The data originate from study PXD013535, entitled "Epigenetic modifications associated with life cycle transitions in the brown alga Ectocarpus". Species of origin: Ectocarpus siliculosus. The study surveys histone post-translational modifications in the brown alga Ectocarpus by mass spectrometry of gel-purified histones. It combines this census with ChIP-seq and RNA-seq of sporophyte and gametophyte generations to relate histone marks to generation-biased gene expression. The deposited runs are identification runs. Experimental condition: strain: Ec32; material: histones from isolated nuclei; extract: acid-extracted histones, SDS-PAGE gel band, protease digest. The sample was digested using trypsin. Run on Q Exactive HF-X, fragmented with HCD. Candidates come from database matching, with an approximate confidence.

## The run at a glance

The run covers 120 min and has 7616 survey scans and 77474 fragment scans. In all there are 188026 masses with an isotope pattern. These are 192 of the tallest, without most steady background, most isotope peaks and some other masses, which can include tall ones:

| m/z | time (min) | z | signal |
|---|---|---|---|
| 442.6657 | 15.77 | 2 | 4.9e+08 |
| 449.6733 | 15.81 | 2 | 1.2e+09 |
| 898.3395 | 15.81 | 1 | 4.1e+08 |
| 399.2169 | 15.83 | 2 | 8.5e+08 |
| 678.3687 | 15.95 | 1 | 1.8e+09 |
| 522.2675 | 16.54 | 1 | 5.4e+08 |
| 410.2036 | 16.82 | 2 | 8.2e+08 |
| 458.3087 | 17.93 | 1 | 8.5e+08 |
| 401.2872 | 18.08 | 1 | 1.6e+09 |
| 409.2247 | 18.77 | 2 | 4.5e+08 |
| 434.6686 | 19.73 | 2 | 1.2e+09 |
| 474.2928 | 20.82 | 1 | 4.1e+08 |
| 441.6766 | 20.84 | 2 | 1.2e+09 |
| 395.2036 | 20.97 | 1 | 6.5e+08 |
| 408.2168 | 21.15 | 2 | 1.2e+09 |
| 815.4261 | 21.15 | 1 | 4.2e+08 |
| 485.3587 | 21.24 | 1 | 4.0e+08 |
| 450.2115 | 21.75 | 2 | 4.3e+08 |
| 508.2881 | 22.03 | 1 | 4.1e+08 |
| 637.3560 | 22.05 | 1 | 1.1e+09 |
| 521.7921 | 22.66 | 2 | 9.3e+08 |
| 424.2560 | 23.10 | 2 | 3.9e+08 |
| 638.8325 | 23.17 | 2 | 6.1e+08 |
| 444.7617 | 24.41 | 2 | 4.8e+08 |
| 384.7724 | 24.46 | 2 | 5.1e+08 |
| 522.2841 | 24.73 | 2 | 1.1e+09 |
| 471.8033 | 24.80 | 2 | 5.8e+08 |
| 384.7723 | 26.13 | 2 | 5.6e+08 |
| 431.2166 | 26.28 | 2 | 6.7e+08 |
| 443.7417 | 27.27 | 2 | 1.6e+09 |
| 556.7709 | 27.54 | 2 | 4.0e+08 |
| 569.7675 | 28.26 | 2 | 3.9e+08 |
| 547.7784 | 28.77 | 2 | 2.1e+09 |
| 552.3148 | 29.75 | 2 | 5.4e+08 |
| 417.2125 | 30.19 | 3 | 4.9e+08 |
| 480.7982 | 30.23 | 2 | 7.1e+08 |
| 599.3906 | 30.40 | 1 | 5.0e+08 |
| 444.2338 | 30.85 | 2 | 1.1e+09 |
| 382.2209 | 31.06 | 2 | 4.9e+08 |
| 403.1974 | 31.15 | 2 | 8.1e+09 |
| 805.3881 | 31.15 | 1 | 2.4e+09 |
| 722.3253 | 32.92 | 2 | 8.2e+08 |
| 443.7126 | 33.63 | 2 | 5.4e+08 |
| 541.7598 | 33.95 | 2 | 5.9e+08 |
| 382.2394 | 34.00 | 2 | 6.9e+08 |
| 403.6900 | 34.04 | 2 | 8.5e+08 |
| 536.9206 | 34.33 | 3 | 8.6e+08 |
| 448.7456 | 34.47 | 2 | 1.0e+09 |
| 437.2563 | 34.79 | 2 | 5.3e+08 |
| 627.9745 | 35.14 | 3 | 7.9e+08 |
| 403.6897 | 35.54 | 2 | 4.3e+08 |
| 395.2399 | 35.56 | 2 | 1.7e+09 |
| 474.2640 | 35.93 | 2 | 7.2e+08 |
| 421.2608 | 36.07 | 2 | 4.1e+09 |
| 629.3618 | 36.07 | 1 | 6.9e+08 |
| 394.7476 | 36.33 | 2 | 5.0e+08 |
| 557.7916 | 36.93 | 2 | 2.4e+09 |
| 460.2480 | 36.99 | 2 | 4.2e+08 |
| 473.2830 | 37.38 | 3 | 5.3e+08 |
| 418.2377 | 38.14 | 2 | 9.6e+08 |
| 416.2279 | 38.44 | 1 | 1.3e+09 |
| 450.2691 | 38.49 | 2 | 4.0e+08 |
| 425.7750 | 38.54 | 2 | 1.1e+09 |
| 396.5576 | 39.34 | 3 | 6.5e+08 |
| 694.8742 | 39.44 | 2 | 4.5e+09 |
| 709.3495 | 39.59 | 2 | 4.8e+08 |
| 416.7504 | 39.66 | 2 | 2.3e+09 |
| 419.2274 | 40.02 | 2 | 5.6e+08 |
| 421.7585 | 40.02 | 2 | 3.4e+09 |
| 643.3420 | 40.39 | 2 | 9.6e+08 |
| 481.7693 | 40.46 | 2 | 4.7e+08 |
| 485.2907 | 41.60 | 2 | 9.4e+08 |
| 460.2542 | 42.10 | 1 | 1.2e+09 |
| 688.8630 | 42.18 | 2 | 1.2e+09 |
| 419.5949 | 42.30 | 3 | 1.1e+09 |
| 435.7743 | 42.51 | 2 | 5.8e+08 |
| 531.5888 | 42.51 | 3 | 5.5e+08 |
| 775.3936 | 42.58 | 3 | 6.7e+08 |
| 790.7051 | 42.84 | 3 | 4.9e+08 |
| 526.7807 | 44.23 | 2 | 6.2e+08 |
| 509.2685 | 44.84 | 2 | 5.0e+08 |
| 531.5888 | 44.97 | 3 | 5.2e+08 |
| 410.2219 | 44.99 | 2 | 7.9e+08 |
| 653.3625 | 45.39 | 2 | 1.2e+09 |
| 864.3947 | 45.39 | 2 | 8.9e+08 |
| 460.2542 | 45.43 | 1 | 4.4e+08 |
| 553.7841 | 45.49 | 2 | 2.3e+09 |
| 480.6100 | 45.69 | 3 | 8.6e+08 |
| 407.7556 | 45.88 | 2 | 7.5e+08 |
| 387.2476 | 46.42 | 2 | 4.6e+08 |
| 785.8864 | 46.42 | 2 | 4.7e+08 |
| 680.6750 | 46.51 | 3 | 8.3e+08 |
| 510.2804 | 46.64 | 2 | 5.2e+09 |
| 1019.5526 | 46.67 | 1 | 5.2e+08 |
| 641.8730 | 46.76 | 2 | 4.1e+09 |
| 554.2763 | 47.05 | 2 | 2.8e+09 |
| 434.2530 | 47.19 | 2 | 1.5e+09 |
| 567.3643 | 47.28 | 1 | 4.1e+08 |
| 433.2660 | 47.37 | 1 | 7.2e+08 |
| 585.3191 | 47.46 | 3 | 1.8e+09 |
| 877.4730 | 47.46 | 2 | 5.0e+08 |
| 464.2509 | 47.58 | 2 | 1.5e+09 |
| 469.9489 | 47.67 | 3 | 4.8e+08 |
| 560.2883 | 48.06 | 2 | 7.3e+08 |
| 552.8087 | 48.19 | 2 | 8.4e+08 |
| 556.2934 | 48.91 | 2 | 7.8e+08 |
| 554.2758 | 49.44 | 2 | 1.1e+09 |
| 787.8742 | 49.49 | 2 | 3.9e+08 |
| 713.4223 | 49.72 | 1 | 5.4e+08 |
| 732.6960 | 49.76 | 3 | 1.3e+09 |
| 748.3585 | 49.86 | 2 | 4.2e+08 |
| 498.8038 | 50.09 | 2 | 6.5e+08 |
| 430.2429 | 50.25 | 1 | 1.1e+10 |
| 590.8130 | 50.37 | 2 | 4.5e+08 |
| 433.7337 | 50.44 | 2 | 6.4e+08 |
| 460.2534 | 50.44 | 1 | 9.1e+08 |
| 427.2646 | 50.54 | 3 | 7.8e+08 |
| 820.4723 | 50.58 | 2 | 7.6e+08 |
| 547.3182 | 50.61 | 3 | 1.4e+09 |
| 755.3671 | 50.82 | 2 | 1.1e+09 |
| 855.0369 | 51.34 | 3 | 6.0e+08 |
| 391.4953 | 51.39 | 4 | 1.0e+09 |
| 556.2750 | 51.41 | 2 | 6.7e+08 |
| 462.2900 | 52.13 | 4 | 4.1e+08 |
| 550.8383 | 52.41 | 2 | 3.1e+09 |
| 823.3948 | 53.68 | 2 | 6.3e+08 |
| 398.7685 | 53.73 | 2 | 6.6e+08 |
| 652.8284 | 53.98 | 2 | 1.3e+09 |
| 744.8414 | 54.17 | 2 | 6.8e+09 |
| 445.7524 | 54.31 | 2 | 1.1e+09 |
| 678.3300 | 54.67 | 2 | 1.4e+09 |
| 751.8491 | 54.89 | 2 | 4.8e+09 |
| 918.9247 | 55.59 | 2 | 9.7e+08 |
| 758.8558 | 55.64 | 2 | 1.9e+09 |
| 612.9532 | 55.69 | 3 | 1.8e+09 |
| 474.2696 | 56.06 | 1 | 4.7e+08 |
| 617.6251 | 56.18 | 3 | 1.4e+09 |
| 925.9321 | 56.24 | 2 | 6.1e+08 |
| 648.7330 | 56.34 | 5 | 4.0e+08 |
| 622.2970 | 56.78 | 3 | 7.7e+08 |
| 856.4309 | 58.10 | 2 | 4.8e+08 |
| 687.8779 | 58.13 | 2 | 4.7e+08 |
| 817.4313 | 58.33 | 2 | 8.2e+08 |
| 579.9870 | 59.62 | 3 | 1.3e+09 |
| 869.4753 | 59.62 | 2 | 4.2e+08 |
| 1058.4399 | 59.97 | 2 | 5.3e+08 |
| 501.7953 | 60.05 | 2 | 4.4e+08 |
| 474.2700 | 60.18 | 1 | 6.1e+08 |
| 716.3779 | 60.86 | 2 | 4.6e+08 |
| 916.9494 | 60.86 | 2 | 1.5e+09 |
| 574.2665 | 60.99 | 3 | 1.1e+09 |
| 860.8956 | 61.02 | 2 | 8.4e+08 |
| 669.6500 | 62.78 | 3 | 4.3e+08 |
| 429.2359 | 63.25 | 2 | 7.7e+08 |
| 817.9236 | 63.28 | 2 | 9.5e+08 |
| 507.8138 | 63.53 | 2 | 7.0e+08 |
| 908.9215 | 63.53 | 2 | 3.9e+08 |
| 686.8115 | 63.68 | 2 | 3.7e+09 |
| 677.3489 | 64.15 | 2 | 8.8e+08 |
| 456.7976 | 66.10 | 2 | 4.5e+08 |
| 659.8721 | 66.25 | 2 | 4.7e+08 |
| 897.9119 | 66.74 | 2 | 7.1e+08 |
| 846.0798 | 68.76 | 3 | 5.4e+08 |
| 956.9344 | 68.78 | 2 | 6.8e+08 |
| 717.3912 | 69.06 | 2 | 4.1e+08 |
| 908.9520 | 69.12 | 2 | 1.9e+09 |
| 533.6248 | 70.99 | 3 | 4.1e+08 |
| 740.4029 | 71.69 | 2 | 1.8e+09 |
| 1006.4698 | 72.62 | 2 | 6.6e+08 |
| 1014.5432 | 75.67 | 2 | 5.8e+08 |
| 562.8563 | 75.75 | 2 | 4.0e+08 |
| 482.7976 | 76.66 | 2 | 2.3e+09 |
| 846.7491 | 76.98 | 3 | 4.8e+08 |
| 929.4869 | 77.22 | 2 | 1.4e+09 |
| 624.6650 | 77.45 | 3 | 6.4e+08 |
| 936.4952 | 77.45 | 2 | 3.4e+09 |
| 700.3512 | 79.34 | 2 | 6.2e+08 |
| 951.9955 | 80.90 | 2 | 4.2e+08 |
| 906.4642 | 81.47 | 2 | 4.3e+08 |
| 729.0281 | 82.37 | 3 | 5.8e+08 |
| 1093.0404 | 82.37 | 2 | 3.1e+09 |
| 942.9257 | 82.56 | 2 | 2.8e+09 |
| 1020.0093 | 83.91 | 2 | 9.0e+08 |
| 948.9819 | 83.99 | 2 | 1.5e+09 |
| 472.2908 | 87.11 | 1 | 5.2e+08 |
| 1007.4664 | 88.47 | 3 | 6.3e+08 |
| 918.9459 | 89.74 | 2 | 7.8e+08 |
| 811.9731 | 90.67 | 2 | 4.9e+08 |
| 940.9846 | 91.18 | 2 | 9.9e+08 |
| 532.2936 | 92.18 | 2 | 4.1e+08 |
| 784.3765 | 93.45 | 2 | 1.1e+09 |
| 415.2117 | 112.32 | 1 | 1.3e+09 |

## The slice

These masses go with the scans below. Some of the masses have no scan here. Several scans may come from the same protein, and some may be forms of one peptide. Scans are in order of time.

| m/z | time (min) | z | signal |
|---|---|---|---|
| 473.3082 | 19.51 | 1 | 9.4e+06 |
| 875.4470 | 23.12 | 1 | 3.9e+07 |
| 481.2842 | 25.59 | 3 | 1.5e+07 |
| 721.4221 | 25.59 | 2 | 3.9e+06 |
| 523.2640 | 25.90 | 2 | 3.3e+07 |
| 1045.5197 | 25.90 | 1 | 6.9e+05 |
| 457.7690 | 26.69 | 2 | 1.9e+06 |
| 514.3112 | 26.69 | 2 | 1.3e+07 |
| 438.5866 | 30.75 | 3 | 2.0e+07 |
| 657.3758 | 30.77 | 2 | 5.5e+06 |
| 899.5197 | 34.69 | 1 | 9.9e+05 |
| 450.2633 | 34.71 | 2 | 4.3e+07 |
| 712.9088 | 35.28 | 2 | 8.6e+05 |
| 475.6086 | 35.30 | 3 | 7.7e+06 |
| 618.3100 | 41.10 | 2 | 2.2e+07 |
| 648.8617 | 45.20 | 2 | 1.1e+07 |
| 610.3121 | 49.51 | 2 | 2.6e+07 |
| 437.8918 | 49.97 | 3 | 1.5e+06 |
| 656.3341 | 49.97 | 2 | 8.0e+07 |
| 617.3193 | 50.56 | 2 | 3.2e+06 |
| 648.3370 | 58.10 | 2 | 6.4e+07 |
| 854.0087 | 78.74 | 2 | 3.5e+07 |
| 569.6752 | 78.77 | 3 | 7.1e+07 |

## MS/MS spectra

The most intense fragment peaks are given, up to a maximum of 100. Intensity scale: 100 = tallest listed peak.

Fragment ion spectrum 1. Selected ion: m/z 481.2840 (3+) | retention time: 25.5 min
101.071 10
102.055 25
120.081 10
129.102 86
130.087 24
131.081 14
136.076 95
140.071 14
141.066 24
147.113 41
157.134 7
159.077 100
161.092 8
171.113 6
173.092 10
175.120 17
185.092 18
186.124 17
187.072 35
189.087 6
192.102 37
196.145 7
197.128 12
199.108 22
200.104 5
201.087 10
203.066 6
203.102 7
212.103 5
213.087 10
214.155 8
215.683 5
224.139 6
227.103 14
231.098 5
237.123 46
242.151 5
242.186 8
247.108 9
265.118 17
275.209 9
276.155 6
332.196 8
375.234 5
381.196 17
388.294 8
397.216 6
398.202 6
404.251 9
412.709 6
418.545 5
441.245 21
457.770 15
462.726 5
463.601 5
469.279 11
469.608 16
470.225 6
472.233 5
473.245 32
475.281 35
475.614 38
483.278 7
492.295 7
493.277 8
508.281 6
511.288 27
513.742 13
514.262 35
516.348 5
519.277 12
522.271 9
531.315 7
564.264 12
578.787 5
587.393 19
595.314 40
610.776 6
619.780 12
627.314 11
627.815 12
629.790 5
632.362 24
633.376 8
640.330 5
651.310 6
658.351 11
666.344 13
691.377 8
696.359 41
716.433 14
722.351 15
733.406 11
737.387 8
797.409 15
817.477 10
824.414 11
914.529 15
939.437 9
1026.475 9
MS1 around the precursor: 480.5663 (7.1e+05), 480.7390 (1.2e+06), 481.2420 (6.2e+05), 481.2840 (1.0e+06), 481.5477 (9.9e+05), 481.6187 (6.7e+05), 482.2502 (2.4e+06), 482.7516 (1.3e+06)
Suggested sequence: QTGKLPTEAQLKK [very strong, 99%]
Source protein: Geranylgeranyl diphosphate reductase, chloroplastic (GGR, D7FRX5)
Marked peaks: a1 101.071, Imm-E 102.055, y1-H2O 129.102, y1-NH3 130.087, y1 147.113, b2-H2O 212.103, b2-NH3 213.087, y2 275.209, y3 388.294, b4-H2O 397.216, b4-NH3 398.202, y8^2 457.770, precursor-H2O^3 475.281, precursor-NH3^3 475.614, b5-NH3 511.288, y4 516.348, y5 587.393, y6 716.433, y7 817.477, y8 914.529
Further peaks fit a co-eluting peptide: DAETSDSAFDKEK (3+), giving b2 187.072, y2 276.155, y3 404.251, y4 519.277, y5 666.344, y6 737.387, y7 824.414, y9 1026.475

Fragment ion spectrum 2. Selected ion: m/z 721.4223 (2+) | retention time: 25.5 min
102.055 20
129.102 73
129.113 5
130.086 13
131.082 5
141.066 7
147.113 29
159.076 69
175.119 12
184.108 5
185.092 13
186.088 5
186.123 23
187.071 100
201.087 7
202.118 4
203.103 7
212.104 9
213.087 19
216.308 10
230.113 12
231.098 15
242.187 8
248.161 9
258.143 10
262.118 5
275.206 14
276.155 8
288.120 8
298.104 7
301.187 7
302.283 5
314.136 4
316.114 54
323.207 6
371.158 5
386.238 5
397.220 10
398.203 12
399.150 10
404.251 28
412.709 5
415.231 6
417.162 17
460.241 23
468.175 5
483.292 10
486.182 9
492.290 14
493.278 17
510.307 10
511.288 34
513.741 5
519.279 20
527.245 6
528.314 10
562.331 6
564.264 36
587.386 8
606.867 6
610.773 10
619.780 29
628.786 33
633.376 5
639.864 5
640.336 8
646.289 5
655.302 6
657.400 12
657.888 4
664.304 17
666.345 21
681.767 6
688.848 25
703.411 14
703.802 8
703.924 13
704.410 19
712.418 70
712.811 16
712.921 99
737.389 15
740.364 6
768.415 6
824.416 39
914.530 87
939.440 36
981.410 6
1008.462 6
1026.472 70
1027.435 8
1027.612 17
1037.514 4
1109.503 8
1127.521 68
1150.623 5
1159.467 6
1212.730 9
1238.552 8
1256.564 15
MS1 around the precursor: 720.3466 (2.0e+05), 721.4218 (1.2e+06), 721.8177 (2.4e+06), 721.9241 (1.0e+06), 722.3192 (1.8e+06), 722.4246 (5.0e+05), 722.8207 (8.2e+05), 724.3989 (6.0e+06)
The same neutral mass as scan 1, in a different charge state and at about the same time. The peaks in common include that scan's y1, y2, y5 and y8.
Suggested sequence: QTGKLPTEAQLKK [very strong, 99%]
Source protein: Geranylgeranyl diphosphate reductase, chloroplastic (GGR, D7FRX5)
Marked peaks: Imm-E 102.055, y1-H2O 129.102, y1-NH3 130.086, y1 147.113, a2 202.118, b2-H2O 212.104, b2-NH3 213.087, b2 230.113, y2 275.206, b4-H2O 397.220, b4-NH3 398.203, b4 415.231, b5-H2O 510.307, b5-NH3 511.288, int. PTEAQ 527.245, b5 528.314, y5 587.386, y11^2 606.867, y12^2 657.400, precursor-H2O^2 712.418, precursor-H2O^2 13C 712.921, y8 914.530, y9 1027.612, b10-NH3 1037.514, y11 1212.730
Further peaks fit a co-eluting peptide: DAETSDSAFDKEK (2+), giving b2 187.071, y2 276.155, b3 316.114, y3 404.251, b4 417.162, y4 519.279, y5 666.345, y7 824.416, y8 939.440, y9 1026.472, y10 1127.521, y11 1256.564

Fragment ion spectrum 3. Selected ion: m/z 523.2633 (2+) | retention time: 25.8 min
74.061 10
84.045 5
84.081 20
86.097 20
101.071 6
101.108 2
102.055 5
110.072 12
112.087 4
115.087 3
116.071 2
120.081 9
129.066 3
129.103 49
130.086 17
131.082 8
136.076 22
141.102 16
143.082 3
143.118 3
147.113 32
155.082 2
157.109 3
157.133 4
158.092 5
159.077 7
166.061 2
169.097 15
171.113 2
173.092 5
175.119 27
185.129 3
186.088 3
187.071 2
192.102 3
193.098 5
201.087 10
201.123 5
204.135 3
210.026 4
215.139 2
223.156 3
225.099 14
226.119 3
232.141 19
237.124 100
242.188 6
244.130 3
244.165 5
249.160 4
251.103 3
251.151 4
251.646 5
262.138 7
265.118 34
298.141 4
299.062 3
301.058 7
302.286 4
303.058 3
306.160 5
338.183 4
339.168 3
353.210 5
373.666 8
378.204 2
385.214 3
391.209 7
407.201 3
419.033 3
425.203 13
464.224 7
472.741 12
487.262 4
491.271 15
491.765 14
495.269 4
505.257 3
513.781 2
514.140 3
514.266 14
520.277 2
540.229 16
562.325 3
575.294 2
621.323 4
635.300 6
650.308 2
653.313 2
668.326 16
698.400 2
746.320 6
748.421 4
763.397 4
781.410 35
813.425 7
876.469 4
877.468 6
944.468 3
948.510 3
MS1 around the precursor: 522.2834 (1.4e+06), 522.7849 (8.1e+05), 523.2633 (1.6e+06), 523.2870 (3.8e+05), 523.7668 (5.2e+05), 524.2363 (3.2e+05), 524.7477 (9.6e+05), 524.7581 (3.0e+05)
Suggested sequence: TYLKDYDK [very strong, 99%]
Source protein: Geranylgeranyl diphosphate reductase, chloroplastic (GGR, D7FRX5)
Marked peaks: a1 74.061, Imm-K-NH3 84.081, Imm-L/I 86.097, Imm-K 101.108, y1-H2O 129.103, y1-NH3 130.086, Imm-Y 136.076, y1 147.113, a2 237.124, int. LK 242.188, y2-H2O 244.130, y2 262.138, b2 265.118, b3 378.204, y6^2 391.209, y3 425.203, y7-NH3^2 464.224, y7^2 472.741, precursor-H2O^2 514.266, int. YLKD 520.277, y4 540.229, b5 621.323, y5-H2O 650.308, y5 668.326, y6-H2O 763.397, y6 781.410, y7 944.468

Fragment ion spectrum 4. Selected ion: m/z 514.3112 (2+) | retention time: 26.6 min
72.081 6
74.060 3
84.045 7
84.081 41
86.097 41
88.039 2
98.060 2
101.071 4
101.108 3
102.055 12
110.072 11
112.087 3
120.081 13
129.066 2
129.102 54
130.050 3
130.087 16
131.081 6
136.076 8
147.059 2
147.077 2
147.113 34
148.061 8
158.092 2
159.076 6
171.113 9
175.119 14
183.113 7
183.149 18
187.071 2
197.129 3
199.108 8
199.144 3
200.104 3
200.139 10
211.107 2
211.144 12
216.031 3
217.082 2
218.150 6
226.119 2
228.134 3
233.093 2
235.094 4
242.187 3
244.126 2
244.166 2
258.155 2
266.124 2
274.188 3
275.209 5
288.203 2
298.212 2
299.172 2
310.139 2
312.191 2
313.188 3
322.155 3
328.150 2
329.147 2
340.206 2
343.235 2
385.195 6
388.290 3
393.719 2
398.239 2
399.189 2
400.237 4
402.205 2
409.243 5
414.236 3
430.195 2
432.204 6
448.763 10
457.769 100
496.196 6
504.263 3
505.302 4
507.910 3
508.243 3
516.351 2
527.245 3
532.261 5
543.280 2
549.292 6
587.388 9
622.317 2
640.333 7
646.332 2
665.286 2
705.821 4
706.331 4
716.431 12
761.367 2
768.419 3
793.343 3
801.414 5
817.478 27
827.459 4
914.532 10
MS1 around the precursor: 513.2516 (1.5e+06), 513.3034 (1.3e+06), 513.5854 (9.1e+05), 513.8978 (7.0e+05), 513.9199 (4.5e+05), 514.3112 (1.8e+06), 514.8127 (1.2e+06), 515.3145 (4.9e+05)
Relative to scan 2, the neutral mass is about 414.22 Da lighter. The peaks in common include scan 2's y1, y2, y5 and y8.
Suggested sequence: LPTEAQLKK [very strong, 99%]
Source protein: Geranylgeranyl diphosphate reductase, chloroplastic (GGR, D7FRX5)
Marked peaks: Imm-T 74.060, Imm-E-H2O 84.045, Imm-K-NH3 84.081, Imm-L/I 86.097, Imm-Q 101.071, Imm-K 101.108, Imm-E 102.055, y1-H2O 129.102, y1-NH3 130.087, y1 147.113, int. PT-CO 171.113, a2 183.149, int. PT 199.108, int. AQ 200.104, b2 211.144, int. LK 242.187, y2 275.209, int. PTE-H2O 310.139, b3 312.191, int. AQL 313.188, int. PTE 328.150, int. EAQ 329.147, y3 388.290, int. PTEA 399.189, y7-H2O^2 400.237, y7^2 409.243, int. TEAQ 430.195, y8-H2O^2 448.763, y8^2 457.769, precursor-H2O^2 505.302, y4 516.351, int. PTEAQ 527.245, y5 587.388, b6-H2O 622.317, b6 640.333, y6 716.431, y7 817.478, y8 914.532

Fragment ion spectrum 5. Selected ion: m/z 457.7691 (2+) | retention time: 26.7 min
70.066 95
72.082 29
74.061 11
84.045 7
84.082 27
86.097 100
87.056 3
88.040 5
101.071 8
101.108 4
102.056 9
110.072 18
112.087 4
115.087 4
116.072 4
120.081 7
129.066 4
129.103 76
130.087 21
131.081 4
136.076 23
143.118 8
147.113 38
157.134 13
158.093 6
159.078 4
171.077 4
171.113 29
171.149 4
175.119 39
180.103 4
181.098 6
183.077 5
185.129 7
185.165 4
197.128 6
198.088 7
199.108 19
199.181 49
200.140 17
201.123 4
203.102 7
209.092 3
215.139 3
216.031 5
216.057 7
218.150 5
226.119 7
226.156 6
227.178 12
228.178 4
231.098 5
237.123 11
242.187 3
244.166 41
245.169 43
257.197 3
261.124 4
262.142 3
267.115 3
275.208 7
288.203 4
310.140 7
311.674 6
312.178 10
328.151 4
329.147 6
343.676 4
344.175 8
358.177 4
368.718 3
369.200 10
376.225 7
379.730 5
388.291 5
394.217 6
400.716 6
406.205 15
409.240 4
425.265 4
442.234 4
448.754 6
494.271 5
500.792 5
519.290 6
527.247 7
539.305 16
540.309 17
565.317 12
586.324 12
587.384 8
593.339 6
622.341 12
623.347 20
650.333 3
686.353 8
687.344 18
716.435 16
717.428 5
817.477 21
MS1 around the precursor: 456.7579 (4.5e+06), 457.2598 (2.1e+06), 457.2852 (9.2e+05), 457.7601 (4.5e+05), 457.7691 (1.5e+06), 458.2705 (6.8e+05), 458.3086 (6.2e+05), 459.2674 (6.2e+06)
Compared with scan 4, this peptide measures about 113.08 Da lighter. The two peak together, so the shorter may have broken off the longer in the ion source. Shared peaks include scan 4's y1, y2, y3, y5, y6, y7 and y7^2. Shifted by that mass: scan 4's b3 to 199.108 (b2 here), b6 to 527.247 (b5 here).
Suggested sequence: PTEAQLKK [very strong, 98%]
Source protein: Geranylgeranyl diphosphate reductase, chloroplastic (GGR, D7FRX5)
Marked peaks: Imm-P 70.066, Imm-T 74.061, Imm-E-H2O 84.045, Imm-K-NH3 84.082, Imm-L/I 86.097, Imm-Q 101.071, Imm-K 101.108, Imm-E 102.056, y1-H2O 129.103, y1-NH3 130.087, y1 147.113, a2 171.113, b2-H2O 181.098, b2 199.108, y2-H2O 257.197, y2 275.208, b3-H2O 310.140, b3 328.151, int. EAQ 329.147, y3 388.291, y7^2 409.240, b5 527.247, y5 587.384, y6 716.435, y7 817.477

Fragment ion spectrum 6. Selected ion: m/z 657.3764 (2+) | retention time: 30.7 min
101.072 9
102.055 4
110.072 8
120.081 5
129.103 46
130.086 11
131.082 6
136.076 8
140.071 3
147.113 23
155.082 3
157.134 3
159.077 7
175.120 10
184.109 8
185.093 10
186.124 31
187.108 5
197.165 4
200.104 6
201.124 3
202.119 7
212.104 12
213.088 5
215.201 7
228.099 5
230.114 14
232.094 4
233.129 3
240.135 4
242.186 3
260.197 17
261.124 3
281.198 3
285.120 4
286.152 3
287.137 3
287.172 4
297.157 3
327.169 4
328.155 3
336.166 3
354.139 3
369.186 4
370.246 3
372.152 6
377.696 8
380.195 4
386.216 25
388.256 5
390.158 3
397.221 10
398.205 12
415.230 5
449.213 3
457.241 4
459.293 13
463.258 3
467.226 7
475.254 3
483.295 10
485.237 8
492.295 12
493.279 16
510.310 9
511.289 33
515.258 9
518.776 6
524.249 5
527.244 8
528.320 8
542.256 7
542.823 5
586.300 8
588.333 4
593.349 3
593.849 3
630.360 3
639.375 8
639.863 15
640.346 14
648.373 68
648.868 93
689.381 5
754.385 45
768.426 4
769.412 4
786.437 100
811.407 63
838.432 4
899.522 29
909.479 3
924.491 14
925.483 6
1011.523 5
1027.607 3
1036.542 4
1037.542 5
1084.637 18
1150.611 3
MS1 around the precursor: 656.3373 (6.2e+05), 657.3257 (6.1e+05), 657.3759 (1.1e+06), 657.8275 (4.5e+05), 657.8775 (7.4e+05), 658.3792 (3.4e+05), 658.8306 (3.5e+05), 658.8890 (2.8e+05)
Relative to scan 2, the neutral mass is about 128.09 Da lighter. The peaks in common include scan 2's b2, b4, b5 and y1. Shifted by that mass, divided by the ion's charge: scan 2's y5 to 459.293 (y4 here), y8 to 786.437 (y7 here), y9 to 899.522 (y8 here), y11 to 1084.637 (y10 here), y11^2 to 542.823 (y10^2 here).
Suggested sequence: QTGKLPTEAQLK [very strong, 99%]
Source protein: Geranylgeranyl diphosphate reductase, chloroplastic (GGR, D7FRX5)
Marked peaks: a1 101.072, Imm-E 102.055, y1-H2O 129.103, y1-NH3 130.086, y1 147.113, int. GK 186.124, int. AQ 200.104, a2 202.119, b2-H2O 212.104, b2-NH3 213.088, b2 230.114, y2-H2O 242.186, y2 260.197, b3 287.137, int. TGK 287.172, y3-H2O 370.246, y3 388.256, b4-H2O 397.221, b4-NH3 398.205, b4 415.230, y4 459.293, b5-H2O 510.310, b5-NH3 511.289, b10-H2O^2 518.776, int. PTEAQ 527.244, b5 528.320, y10^2 542.823, y5 588.333, y11^2 593.349, y11^2 13C 593.849, precursor-H2O^2 648.373, precursor-NH3^2 648.868, y6 689.381, y7-H2O 768.426, y7-NH3 769.412, y7 786.437, b8-NH3 838.432, y8 899.522, b10-H2O 1036.542, b10-H2O 13C 1037.542, y10 1084.637, b11-NH3 1150.611
Further peaks fit a co-eluting peptide: GTSGSLGPAAEPGGR (2+), giving b2 159.077, y1 175.120, y4 386.216, y5 515.258, y6 586.300, y8 754.385, y9 811.407, y10 924.491, y11 1011.523

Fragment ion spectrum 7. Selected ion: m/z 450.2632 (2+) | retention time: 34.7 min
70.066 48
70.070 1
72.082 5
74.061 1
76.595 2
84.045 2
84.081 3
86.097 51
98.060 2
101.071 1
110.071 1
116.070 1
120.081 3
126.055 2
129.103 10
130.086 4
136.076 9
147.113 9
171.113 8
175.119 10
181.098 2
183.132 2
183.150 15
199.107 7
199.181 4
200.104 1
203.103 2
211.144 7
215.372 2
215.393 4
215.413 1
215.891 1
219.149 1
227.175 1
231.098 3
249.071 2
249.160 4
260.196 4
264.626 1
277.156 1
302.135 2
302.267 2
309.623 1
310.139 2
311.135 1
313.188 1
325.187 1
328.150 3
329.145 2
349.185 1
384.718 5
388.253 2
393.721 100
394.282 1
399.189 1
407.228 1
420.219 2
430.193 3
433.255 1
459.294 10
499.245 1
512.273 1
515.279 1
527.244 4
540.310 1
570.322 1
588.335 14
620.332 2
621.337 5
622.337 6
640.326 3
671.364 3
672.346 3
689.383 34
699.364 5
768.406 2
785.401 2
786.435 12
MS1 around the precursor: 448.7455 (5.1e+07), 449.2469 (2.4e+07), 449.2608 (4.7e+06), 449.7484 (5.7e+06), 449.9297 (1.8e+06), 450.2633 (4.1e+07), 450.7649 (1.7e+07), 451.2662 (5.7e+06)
Compared with scan 4, the neutral mass is about 128.10 Da lighter. The peaks in common include that scan's b2, b6 and y1. Shifted by that mass: scan 4's y3 to 260.196 (y2 here), y4 to 388.253 (y3 here), y5 to 459.294 (y4 here), y6 to 588.335 (y5 here), y7 to 689.383 (y6 here).
Suggested sequence: LPTEAQLK [very strong, 99%]
Source protein: Geranylgeranyl diphosphate reductase, chloroplastic (GGR, D7FRX5)
Marked peaks: Imm-P 70.066, Imm-T 74.061, Imm-E-H2O 84.045, Imm-K-NH3 84.081, Imm-L/I 86.097, Imm-Q 101.071, y1-H2O 129.103, y1-NH3 130.086, y1 147.113, int. PT-CO 171.113, int. PT-H2O 181.098, a2 183.150, int. PT 199.107, int. AQ 200.104, int. TE-CO 203.103, b2 211.144, int. TE 231.098, y2 260.196, int. TEA 302.135, int. PTE-H2O 310.139, int. EAQ-H2O 311.135, int. AQL 313.188, int. PTE 328.150, int. EAQ 329.145, y7-H2O^2 384.718, y3 388.253, y7^2 393.721, int. PTEA 399.189, int. TEAQ 430.193, y4 459.294, b5 512.273, int. PTEAQ 527.244, y5-H2O 570.322, y5 588.335, b6 640.326, y6 689.383, y7 786.435

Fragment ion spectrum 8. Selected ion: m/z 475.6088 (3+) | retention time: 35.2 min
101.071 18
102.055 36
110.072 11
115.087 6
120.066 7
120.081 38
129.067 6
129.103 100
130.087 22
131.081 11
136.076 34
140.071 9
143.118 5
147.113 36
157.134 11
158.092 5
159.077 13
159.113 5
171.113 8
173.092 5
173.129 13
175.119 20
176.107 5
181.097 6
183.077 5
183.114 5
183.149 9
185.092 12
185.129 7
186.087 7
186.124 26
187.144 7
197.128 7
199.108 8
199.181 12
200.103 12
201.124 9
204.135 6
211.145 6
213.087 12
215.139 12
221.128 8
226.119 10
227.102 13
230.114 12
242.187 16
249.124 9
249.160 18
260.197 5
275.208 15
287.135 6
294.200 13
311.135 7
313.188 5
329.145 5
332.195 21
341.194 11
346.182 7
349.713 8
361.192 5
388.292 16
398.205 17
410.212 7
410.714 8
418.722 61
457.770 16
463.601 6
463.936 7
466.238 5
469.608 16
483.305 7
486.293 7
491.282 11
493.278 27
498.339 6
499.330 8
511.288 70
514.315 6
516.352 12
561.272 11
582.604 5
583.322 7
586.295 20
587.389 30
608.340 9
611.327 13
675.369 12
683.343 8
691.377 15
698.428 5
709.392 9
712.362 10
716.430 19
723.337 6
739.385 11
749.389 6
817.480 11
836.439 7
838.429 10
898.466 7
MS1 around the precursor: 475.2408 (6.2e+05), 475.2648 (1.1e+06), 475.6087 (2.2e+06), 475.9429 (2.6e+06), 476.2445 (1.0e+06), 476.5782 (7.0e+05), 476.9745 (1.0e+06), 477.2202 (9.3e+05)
Compared with scan 2, this peptide measures about 17.03 Da lighter. Shared peaks include scan 2's y1, y2 and y5. Moved by the same mass: that scan's b2 to 213.087, b4 to 398.205, b5 to 511.288.
Suggested sequence: (pyro)-QTGKLPTEAQLKK [very strong, 99%]
Source protein: Geranylgeranyl diphosphate reductase, chloroplastic (GGR, D7FRX5)
Marked peaks: Imm-Q 101.071, Imm-E 102.055, y1-H2O 129.103, y1-NH3 130.087, y1 147.113, a2 185.092, b2 213.087, y2 275.208, y5^2 294.200, int. EAQ-H2O 311.135, int. AQL 313.188, int. EAQ 329.145, y6-H2O^2 349.713, y3 388.292, b4 398.205, b8-H2O^2 410.714, y8^2 457.770, precursor-H2O^3 469.608, b5-H2O 493.278, y4-H2O 498.339, y4-NH3 499.330, b5 511.288, y9^2 514.315, y4 516.352, y5 587.389, b6 608.340, b7-H2O 691.377, y6-H2O 698.428, b7 709.392, y6 716.430, y7 817.480, b8 838.429
Further peaks fit a co-eluting peptide: TGQEISVEIEHGK (3+), giving b2 159.077, y2 204.135, b3 287.135, y3 341.194, y5 583.322, y6 712.362, y8 898.466

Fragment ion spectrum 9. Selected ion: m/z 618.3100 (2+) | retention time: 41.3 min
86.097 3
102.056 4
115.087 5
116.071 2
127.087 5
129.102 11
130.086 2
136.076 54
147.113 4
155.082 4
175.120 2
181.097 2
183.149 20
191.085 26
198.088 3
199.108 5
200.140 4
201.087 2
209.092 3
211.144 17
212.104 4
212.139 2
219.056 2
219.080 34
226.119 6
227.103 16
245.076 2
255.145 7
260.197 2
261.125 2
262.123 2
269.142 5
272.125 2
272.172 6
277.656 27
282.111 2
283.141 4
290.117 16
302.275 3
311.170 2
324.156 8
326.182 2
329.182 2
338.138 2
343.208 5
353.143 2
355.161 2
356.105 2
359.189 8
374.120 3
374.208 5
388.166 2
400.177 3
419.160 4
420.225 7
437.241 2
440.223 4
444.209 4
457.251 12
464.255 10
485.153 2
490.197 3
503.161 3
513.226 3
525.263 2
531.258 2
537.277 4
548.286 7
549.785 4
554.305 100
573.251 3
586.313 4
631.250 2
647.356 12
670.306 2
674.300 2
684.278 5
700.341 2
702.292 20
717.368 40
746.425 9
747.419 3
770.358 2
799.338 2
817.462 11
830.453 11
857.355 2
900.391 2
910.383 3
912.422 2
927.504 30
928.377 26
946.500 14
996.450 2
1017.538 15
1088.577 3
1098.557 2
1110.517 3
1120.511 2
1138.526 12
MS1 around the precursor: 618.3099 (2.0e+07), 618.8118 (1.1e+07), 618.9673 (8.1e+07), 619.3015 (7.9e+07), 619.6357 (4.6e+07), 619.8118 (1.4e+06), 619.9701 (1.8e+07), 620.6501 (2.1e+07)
Suggested sequence: M(ox)AAEAVVQC(cam)IK [very strong, 99%]
Source protein: Geranylgeranyl diphosphate reductase, chloroplastic (GGR, D7FRX5)
Marked peaks: Imm-L/I 86.097, Imm-E 102.056, y1-H2O 129.102, y1-NH3 130.086, y1 147.113, b2-CH4SO 155.082, a2 191.085, b2 219.080, b3-CH4SO 226.119, y2 260.197, a3 262.123, int. AAE 272.125, b3 290.117, b4-CH4SO 355.161, int. VQC(cam) 388.166, b4 419.160, y3 420.225, b5 490.197, y4-NH3 531.258, y4 548.286, precursor-CH4SO^2 586.313, y5 647.356, y6 746.425, y7 817.462, b9-CH4SO 912.422, y8 946.500, y9 1017.538, y10 1088.577
Further peaks fit a co-eluting peptide: AKEDEEPEPLYPNAPR (3+), giving y1 175.120, b2 200.140, y2 272.172, b3 329.182, y3 343.208, b4 444.209, y4 457.251, y5 554.305, b5 573.251, b6 702.292, y6 717.368, y7 830.453, y8 927.504, b10 1138.526

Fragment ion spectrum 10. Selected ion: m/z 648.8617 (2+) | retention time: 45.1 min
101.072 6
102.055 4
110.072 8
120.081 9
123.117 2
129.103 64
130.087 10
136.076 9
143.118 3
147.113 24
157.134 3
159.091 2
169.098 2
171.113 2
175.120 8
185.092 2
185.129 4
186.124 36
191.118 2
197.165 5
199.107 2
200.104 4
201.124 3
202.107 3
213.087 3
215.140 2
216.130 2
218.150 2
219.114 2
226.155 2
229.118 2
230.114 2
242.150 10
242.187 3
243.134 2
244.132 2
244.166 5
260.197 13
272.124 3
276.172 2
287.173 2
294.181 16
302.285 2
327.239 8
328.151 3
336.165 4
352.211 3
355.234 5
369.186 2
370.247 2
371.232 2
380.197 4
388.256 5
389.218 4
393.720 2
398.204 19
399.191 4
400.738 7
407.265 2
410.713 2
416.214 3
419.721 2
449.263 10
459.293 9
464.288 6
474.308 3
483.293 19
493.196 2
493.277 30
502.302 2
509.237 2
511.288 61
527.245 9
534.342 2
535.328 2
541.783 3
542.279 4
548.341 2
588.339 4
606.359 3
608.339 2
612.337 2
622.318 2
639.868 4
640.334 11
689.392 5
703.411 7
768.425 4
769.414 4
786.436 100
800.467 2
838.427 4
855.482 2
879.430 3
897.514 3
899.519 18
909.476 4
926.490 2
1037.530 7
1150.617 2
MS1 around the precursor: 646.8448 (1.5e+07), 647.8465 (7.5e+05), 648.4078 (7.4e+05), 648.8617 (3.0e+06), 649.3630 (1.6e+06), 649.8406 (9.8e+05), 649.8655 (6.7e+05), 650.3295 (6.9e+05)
Against scan 6, the neutral mass is about 17.03 Da lighter. Recurring here: scan 6's y1, y2, y3, y4, y5, y6, y7 and y8. Shifted by that mass: that scan's b2 to 213.087, b4 to 398.204, b5 to 511.288.
Suggested sequence: (pyro)-QTGKLPTEAQLK [very strong, 99%]
Source protein: Geranylgeranyl diphosphate reductase, chloroplastic (GGR, D7FRX5)
Marked peaks: Imm-Q 101.072, Imm-E 102.055, y1-H2O 129.103, y1-NH3 130.087, y1 147.113, int. PT-CO 171.113, a2 185.092, int. GK 186.124, int. PT 199.107, int. AQ 200.104, b2 213.087, int. QL 242.150, y2-H2O 242.187, y2 260.197, int. TGK 287.173, int. PTE 328.151, y3-H2O 370.247, y3-NH3 371.232, b4-H2O 380.197, y3 388.256, y7^2 393.720, b4 398.204, int. PTEA 399.191, b8-H2O^2 410.713, b8^2 419.721, y4 459.293, a5 483.293, b5-H2O 493.277, b5 511.288, int. PTEAQ 527.245, y5 588.339, b6 608.339, int. PTEAQL 640.334, y6 689.392, y7-H2O 768.425, y7-NH3 769.414, y7 786.436, b8 838.427, y8 899.519, b9 909.476, b10 1037.530, b11 1150.617

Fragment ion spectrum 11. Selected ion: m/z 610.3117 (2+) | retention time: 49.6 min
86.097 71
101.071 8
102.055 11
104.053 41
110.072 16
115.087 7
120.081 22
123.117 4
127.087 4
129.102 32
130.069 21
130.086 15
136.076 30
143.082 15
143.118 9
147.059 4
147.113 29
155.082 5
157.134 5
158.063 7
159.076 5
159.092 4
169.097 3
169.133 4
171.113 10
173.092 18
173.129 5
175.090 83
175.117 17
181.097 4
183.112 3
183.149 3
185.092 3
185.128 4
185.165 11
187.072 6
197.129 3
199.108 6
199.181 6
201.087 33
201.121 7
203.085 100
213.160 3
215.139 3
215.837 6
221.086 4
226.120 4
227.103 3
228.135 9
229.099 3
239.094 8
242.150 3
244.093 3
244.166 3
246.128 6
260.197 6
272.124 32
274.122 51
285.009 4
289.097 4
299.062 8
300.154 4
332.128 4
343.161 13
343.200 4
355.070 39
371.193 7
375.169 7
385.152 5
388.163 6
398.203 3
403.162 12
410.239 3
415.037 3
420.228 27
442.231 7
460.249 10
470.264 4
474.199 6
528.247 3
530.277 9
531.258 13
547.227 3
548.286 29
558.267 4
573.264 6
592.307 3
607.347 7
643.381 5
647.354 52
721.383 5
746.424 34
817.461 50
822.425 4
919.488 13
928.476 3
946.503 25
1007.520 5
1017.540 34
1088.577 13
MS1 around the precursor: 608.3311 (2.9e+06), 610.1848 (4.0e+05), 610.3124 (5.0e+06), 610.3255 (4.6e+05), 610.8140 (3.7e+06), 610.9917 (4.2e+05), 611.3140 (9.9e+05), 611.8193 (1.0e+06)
Compared with scan 9, the neutral mass is about 16.00 Da lighter. The peaks in common include that scan's y3, y4, y5, y6, y7, y8, y9 and y10. Shifted by that mass: scan 9's b2 to 203.085, b3 to 274.122, b4 to 403.162, b5 to 474.199.
Suggested sequence: MAAEAVVQC(cam)IK [very strong, 99%]
Source protein: Geranylgeranyl diphosphate reductase, chloroplastic (GGR, D7FRX5)
Marked peaks: Imm-L/I 86.097, Imm-Q 101.071, Imm-E 102.055, Imm-M 104.053, int. AA-CO 115.087, y1-H2O 129.102, y1-NH3 130.086, int. AA 143.082, int. AV-CO 143.118, y1 147.113, int. AV 171.113, int. AE-CO 173.092, a2 175.090, int. AE 201.087, b2 203.085, int. VQ 228.135, a3 246.128, y2 260.197, int. AAE 272.124, b3 274.122, int. QC(cam) 289.097, int. AAEA 343.161, int. AEAV 371.193, a4 375.169, b4-H2O 385.152, int. VQC(cam) 388.163, b4 403.162, y3 420.228, b5 474.199, y4-H2O 530.277, y4-NH3 531.258, y4 548.286, y5 647.354, y6 746.424, y7 817.461, y8 946.503, y9 1017.540, y10 1088.577
Further peaks fit a co-eluting peptide: ADIPTNPSLYK (2+), giving b2 187.072, b3 300.154, y5 607.347, y6 721.383, y8 919.488

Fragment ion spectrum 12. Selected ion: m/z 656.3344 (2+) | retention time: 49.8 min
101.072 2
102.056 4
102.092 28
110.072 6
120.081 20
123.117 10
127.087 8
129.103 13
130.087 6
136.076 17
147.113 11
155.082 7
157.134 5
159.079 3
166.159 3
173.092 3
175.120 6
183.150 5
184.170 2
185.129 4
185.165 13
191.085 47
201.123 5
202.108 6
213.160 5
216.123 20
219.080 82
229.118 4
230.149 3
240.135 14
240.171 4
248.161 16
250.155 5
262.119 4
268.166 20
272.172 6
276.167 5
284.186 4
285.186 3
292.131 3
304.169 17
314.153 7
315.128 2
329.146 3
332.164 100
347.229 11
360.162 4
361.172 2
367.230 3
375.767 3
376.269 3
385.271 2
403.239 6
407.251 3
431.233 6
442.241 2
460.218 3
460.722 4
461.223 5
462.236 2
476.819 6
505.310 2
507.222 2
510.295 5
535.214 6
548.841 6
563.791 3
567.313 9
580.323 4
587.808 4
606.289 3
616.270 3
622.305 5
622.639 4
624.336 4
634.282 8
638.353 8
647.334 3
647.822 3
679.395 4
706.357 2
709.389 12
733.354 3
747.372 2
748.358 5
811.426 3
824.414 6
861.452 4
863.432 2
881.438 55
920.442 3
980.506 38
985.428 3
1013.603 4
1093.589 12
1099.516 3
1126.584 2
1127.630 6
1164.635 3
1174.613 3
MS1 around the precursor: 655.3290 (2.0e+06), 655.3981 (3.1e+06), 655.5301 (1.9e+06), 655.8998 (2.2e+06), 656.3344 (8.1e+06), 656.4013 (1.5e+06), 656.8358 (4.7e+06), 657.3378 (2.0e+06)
Suggested sequence: M(ox)ALVGDAAGYVTK [very strong, 99%]
Source protein: Geranylgeranyl diphosphate reductase, chloroplastic (GGR, D7FRX5)
Marked peaks: y1-H2O 129.103, y1-NH3 130.087, Imm-Y 136.076, y1 147.113, b2-CH4SO 155.082, int. AL-CO 157.134, int. AL 185.129, int. LV-CO 185.165, a2 191.085, int. VT 201.123, int. LV 213.160, b2 219.080, y2-H2O 230.149, y2 248.161, b3-CH4SO 268.166, int. AGY 292.131, a3 304.169, b3-H2O 314.153, int. GDAA 315.128, b3 332.164, y3 347.229, a4 403.239, b4 431.233, y4 510.295, y5 567.313, precursor-CH4SO^2 624.336, y6 638.353, precursor-H2O^2 647.334, precursor-NH3^2 647.822, y7 709.389, y8 824.414, y9-H2O 863.432, y9 881.438, y10 980.506, y11 1093.589, y12 1164.635

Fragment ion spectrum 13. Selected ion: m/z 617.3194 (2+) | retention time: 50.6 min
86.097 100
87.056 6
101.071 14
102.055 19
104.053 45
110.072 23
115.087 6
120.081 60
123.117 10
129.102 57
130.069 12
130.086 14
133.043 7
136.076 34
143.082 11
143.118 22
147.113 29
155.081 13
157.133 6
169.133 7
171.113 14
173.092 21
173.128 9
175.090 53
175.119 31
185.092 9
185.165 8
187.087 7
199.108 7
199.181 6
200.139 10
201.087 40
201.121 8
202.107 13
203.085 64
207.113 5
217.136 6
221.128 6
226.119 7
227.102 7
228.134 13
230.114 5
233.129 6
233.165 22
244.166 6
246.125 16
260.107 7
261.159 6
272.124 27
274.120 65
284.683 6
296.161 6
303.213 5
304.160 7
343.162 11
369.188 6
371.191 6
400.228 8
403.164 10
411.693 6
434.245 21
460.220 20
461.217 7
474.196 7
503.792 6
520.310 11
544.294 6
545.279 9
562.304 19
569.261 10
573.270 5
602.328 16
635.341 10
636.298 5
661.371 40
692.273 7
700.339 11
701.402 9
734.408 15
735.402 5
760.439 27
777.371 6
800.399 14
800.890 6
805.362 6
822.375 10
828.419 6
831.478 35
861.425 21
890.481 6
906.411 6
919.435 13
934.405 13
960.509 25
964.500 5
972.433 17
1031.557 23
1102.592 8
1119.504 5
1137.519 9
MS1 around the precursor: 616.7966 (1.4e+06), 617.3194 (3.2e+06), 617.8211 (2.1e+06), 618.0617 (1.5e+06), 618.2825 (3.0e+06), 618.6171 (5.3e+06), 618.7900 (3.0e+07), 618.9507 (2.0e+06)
Compared with scan 11, this peptide measures about 14.02 Da heavier. The peaks in common include that scan's b2, b3, b4, b5 and y1. Moved by the same mass: scan 11's y3 to 434.245, y4 to 562.304, y5 to 661.371, y6 to 760.439, y7 to 831.478.
Suggested sequence: MAAEAVVQC(pam)IK [moderate, 75%]
Source protein: Geranylgeranyl diphosphate reductase, chloroplastic (GGR, D7FRX5), if the peptide is right
Marked peaks: Imm-L/I 86.097, Imm-Q 101.071, Imm-E 102.055, Imm-M 104.053, int. AA-CO 115.087, y1-H2O 129.102, y1-NH3 130.086, int. AA 143.082, int. AV-CO 143.118, y1 147.113, int. AV 171.113, int. AE-CO 173.092, a2 175.090, int. VQ-CO 200.139, int. AE 201.087, b2 203.085, int. VQ 228.134, a3 246.125, int. AAE 272.124, b3 274.120, int. AAEA 343.162, int. AEAV 371.191, b4 403.164, y3 434.245, b5 474.196, y4-H2O 544.294, y4-NH3 545.279, y4 562.304, b6 573.270, y5 661.371, y6 760.439, b8 800.399, y7 831.478, y8 960.509, y9 1031.557, y10 1102.592

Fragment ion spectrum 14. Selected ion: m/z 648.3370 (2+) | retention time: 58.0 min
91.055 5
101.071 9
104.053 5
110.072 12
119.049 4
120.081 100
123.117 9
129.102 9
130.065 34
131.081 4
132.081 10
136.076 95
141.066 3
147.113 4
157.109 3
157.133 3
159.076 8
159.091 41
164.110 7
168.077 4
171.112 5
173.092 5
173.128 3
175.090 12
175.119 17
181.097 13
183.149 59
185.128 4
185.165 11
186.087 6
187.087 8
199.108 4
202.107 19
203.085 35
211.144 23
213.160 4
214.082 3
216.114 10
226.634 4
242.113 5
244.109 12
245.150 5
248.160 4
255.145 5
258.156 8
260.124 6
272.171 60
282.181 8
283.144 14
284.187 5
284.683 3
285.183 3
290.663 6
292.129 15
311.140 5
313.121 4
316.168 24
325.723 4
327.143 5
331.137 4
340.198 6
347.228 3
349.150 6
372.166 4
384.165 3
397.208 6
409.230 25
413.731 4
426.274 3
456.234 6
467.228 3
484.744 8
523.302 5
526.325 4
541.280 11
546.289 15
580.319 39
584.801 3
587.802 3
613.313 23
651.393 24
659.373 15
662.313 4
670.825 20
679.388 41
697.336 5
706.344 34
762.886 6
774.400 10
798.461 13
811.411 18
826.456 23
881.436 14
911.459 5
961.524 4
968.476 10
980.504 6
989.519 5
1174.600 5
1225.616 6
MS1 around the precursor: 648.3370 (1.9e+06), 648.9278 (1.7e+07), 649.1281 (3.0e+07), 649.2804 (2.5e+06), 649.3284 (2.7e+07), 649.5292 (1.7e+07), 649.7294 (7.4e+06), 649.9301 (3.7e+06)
Compared with scan 12, the neutral mass is about 15.99 Da lighter. Shared peaks include that scan's y1, y2, y3, y9 and y10. Shifted by that mass: scan 12's b2 to 203.085, b3 to 316.168.
Suggested sequence: MALVGDAAGYVTK [very strong, 99%]
Source protein: Geranylgeranyl diphosphate reductase, chloroplastic (GGR, D7FRX5)
Marked peaks: Imm-M 104.053, y1-H2O 129.102, Imm-Y 136.076, y1 147.113, a2 175.090, b2 203.085, y2 248.160, b3 316.168, y3 347.228, y9 881.436, y10 980.504

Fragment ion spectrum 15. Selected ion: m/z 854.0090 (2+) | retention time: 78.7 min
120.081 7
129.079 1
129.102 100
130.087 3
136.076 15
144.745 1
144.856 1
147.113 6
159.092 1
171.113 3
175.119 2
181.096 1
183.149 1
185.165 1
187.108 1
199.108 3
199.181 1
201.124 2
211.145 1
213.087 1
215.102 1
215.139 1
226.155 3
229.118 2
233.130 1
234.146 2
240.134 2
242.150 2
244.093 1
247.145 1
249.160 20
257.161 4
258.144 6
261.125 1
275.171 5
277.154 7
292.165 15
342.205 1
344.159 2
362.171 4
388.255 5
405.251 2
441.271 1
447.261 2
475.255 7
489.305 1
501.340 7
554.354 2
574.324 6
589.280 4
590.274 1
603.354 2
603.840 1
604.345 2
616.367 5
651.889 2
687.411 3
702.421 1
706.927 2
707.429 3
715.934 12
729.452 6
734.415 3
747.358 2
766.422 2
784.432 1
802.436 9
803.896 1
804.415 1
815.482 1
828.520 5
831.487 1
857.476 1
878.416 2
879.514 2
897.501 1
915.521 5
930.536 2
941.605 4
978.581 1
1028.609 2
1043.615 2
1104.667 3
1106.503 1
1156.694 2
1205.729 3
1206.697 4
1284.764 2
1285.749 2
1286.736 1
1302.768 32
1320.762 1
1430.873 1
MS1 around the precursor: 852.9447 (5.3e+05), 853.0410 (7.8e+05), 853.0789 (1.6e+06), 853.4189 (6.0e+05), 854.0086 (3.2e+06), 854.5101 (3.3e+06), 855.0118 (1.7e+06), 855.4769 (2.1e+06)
Suggested sequence: LYKPTYLVLDILQK [very strong, 99%]
Source protein: Geranylgeranyl diphosphate reductase, chloroplastic (GGR, D7FRX5)
Marked peaks: y1-H2O 129.102, y1-NH3 130.087, Imm-Y 136.076, y1 147.113, int. PT-CO 171.113, int. PT-H2O 181.096, int. PT 199.108, int. LD-CO 201.124, int. KP 226.155, int. LD 229.118, int. LQ 242.150, a2 249.160, y2-H2O 257.161, y2-NH3 258.144, y2 275.171, b2 277.154, int. YK 292.165, int. LDI 342.205, int. PTY-H2O 344.159, int. PTY 362.171, y3 388.255, b3 405.251, int. LVLD 441.271, int. PTYL 475.255, int. YLVL 489.305, y4 501.340, int. PTYLV 574.324, b5 603.354, b10^2 603.840, b10^2 13C 604.345, y5 616.367, y11^2 651.889, int. PTYLVL 687.411, y12-H2O^2 706.927, y12-NH3^2 707.429, y12^2 715.934, y6 729.452, b6 766.422, y7 828.520, y8 941.605, b8 978.581, y9 1104.667, y10 1205.729, y11-H2O 1284.764, y11-NH3 1285.749, y11 1302.768, y12 1430.873

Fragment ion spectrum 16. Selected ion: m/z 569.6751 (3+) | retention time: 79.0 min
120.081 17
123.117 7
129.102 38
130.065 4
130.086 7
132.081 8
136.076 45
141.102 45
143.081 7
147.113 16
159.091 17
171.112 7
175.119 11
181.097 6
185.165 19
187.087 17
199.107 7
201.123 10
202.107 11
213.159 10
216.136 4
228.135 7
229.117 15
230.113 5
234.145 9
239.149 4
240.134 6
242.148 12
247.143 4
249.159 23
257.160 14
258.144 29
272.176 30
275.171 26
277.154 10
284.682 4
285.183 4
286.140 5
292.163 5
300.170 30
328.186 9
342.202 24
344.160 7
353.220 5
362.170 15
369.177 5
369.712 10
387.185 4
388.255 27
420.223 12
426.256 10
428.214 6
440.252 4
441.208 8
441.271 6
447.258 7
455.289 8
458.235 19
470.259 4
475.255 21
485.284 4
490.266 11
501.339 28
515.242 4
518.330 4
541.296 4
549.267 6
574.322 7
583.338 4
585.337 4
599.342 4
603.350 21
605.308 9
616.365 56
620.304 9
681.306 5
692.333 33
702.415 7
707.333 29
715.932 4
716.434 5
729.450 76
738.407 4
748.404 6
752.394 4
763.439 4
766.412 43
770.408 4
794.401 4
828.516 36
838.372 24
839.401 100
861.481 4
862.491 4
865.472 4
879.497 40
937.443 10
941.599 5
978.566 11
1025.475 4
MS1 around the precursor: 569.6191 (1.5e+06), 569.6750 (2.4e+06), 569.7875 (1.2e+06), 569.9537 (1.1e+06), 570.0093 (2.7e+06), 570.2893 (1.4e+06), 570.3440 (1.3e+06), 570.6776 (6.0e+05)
Same neutral mass as scan 15, at another charge and at about the same time. Recurring here: scan 15's y2, y3, y4, y5, y6, y7, y8 and y12^2.
Suggested sequence: LYKPTYLVLDILQK [very strong, 99%]
Source protein: Geranylgeranyl diphosphate reductase, chloroplastic (GGR, D7FRX5)
Marked peaks: y1-H2O 129.102, y1-NH3 130.086, Imm-Y 136.076, y1 147.113, a2 249.159, y2-H2O 257.160, y2-NH3 258.144, y2 275.171, b2 277.154, y5-NH3^2 300.170, int. VLD 328.186, int. LDI 342.202, int. PTY-H2O 344.160, int. PTY 362.170, y3 388.255, b7^2 440.252, int. LVLD 441.271, int. LDIL 455.289, int. DILQ 470.259, int. PTYL 475.255, int. YKPT 490.266, y4 501.339, int. PTYLV 574.322, b5-H2O 585.337, y5-NH3 599.342, b5 603.350, y5 616.365, y12^2 715.932, y12^2 13C 716.434, y6 729.450, b6-H2O 748.404, b6 766.412, y7 828.516, b7-H2O 861.481, b7-H2O 13C 862.491, b7 879.497, y8 941.599, b8 978.566
Further peaks fit a co-eluting peptide: LWFSFPGER (2+), giving y1 175.119, y4 458.235, y6 692.333, y7 839.401, y8 1025.475

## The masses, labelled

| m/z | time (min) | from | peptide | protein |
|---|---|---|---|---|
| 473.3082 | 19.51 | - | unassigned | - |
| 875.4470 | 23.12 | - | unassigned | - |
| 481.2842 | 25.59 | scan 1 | QTGKLPTEAQLKK | GGR |
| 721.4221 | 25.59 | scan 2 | QTGKLPTEAQLKK | GGR |
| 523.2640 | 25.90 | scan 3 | TYLKDYDK | GGR |
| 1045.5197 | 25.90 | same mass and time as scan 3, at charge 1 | TYLKDYDK | GGR |
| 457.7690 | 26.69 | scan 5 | PTEAQLKK | GGR |
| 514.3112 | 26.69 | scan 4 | LPTEAQLKK | GGR |
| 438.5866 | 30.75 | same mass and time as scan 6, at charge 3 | QTGKLPTEAQLK | GGR |
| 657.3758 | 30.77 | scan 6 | QTGKLPTEAQLK | GGR |
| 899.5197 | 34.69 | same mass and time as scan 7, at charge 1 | LPTEAQLK | GGR |
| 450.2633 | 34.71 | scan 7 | LPTEAQLK | GGR |
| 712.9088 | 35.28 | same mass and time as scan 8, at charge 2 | (pyro)-QTGKLPTEAQLKK | GGR |
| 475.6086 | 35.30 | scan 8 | (pyro)-QTGKLPTEAQLKK | GGR |
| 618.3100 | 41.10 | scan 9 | M(ox)AAEAVVQC(cam)IK | GGR |
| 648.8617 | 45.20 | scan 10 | (pyro)-QTGKLPTEAQLK | GGR |
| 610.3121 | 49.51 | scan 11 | MAAEAVVQC(cam)IK | GGR |
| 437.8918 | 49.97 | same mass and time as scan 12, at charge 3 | M(ox)ALVGDAAGYVTK | GGR |
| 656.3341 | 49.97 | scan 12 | M(ox)ALVGDAAGYVTK | GGR |
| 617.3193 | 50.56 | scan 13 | MAAEAVVQC(pam)IK (uncertain) | GGR, if the peptide is right |
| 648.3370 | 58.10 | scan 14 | MALVGDAAGYVTK | GGR |
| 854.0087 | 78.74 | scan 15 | LYKPTYLVLDILQK | GGR |
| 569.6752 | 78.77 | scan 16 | LYKPTYLVLDILQK | GGR |

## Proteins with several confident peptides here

- Scans 1, 2, 3, 4, 5, 6, 7, 8, 9, 10, 11, 12, 14, 15 and 16: 9 peptides of Geranylgeranyl diphosphate reductase, chloroplastic (GGR, D7FRX5). These scans cover residues 326-338 and 353-398 of its 474 residues. Scan 13 may belong here too.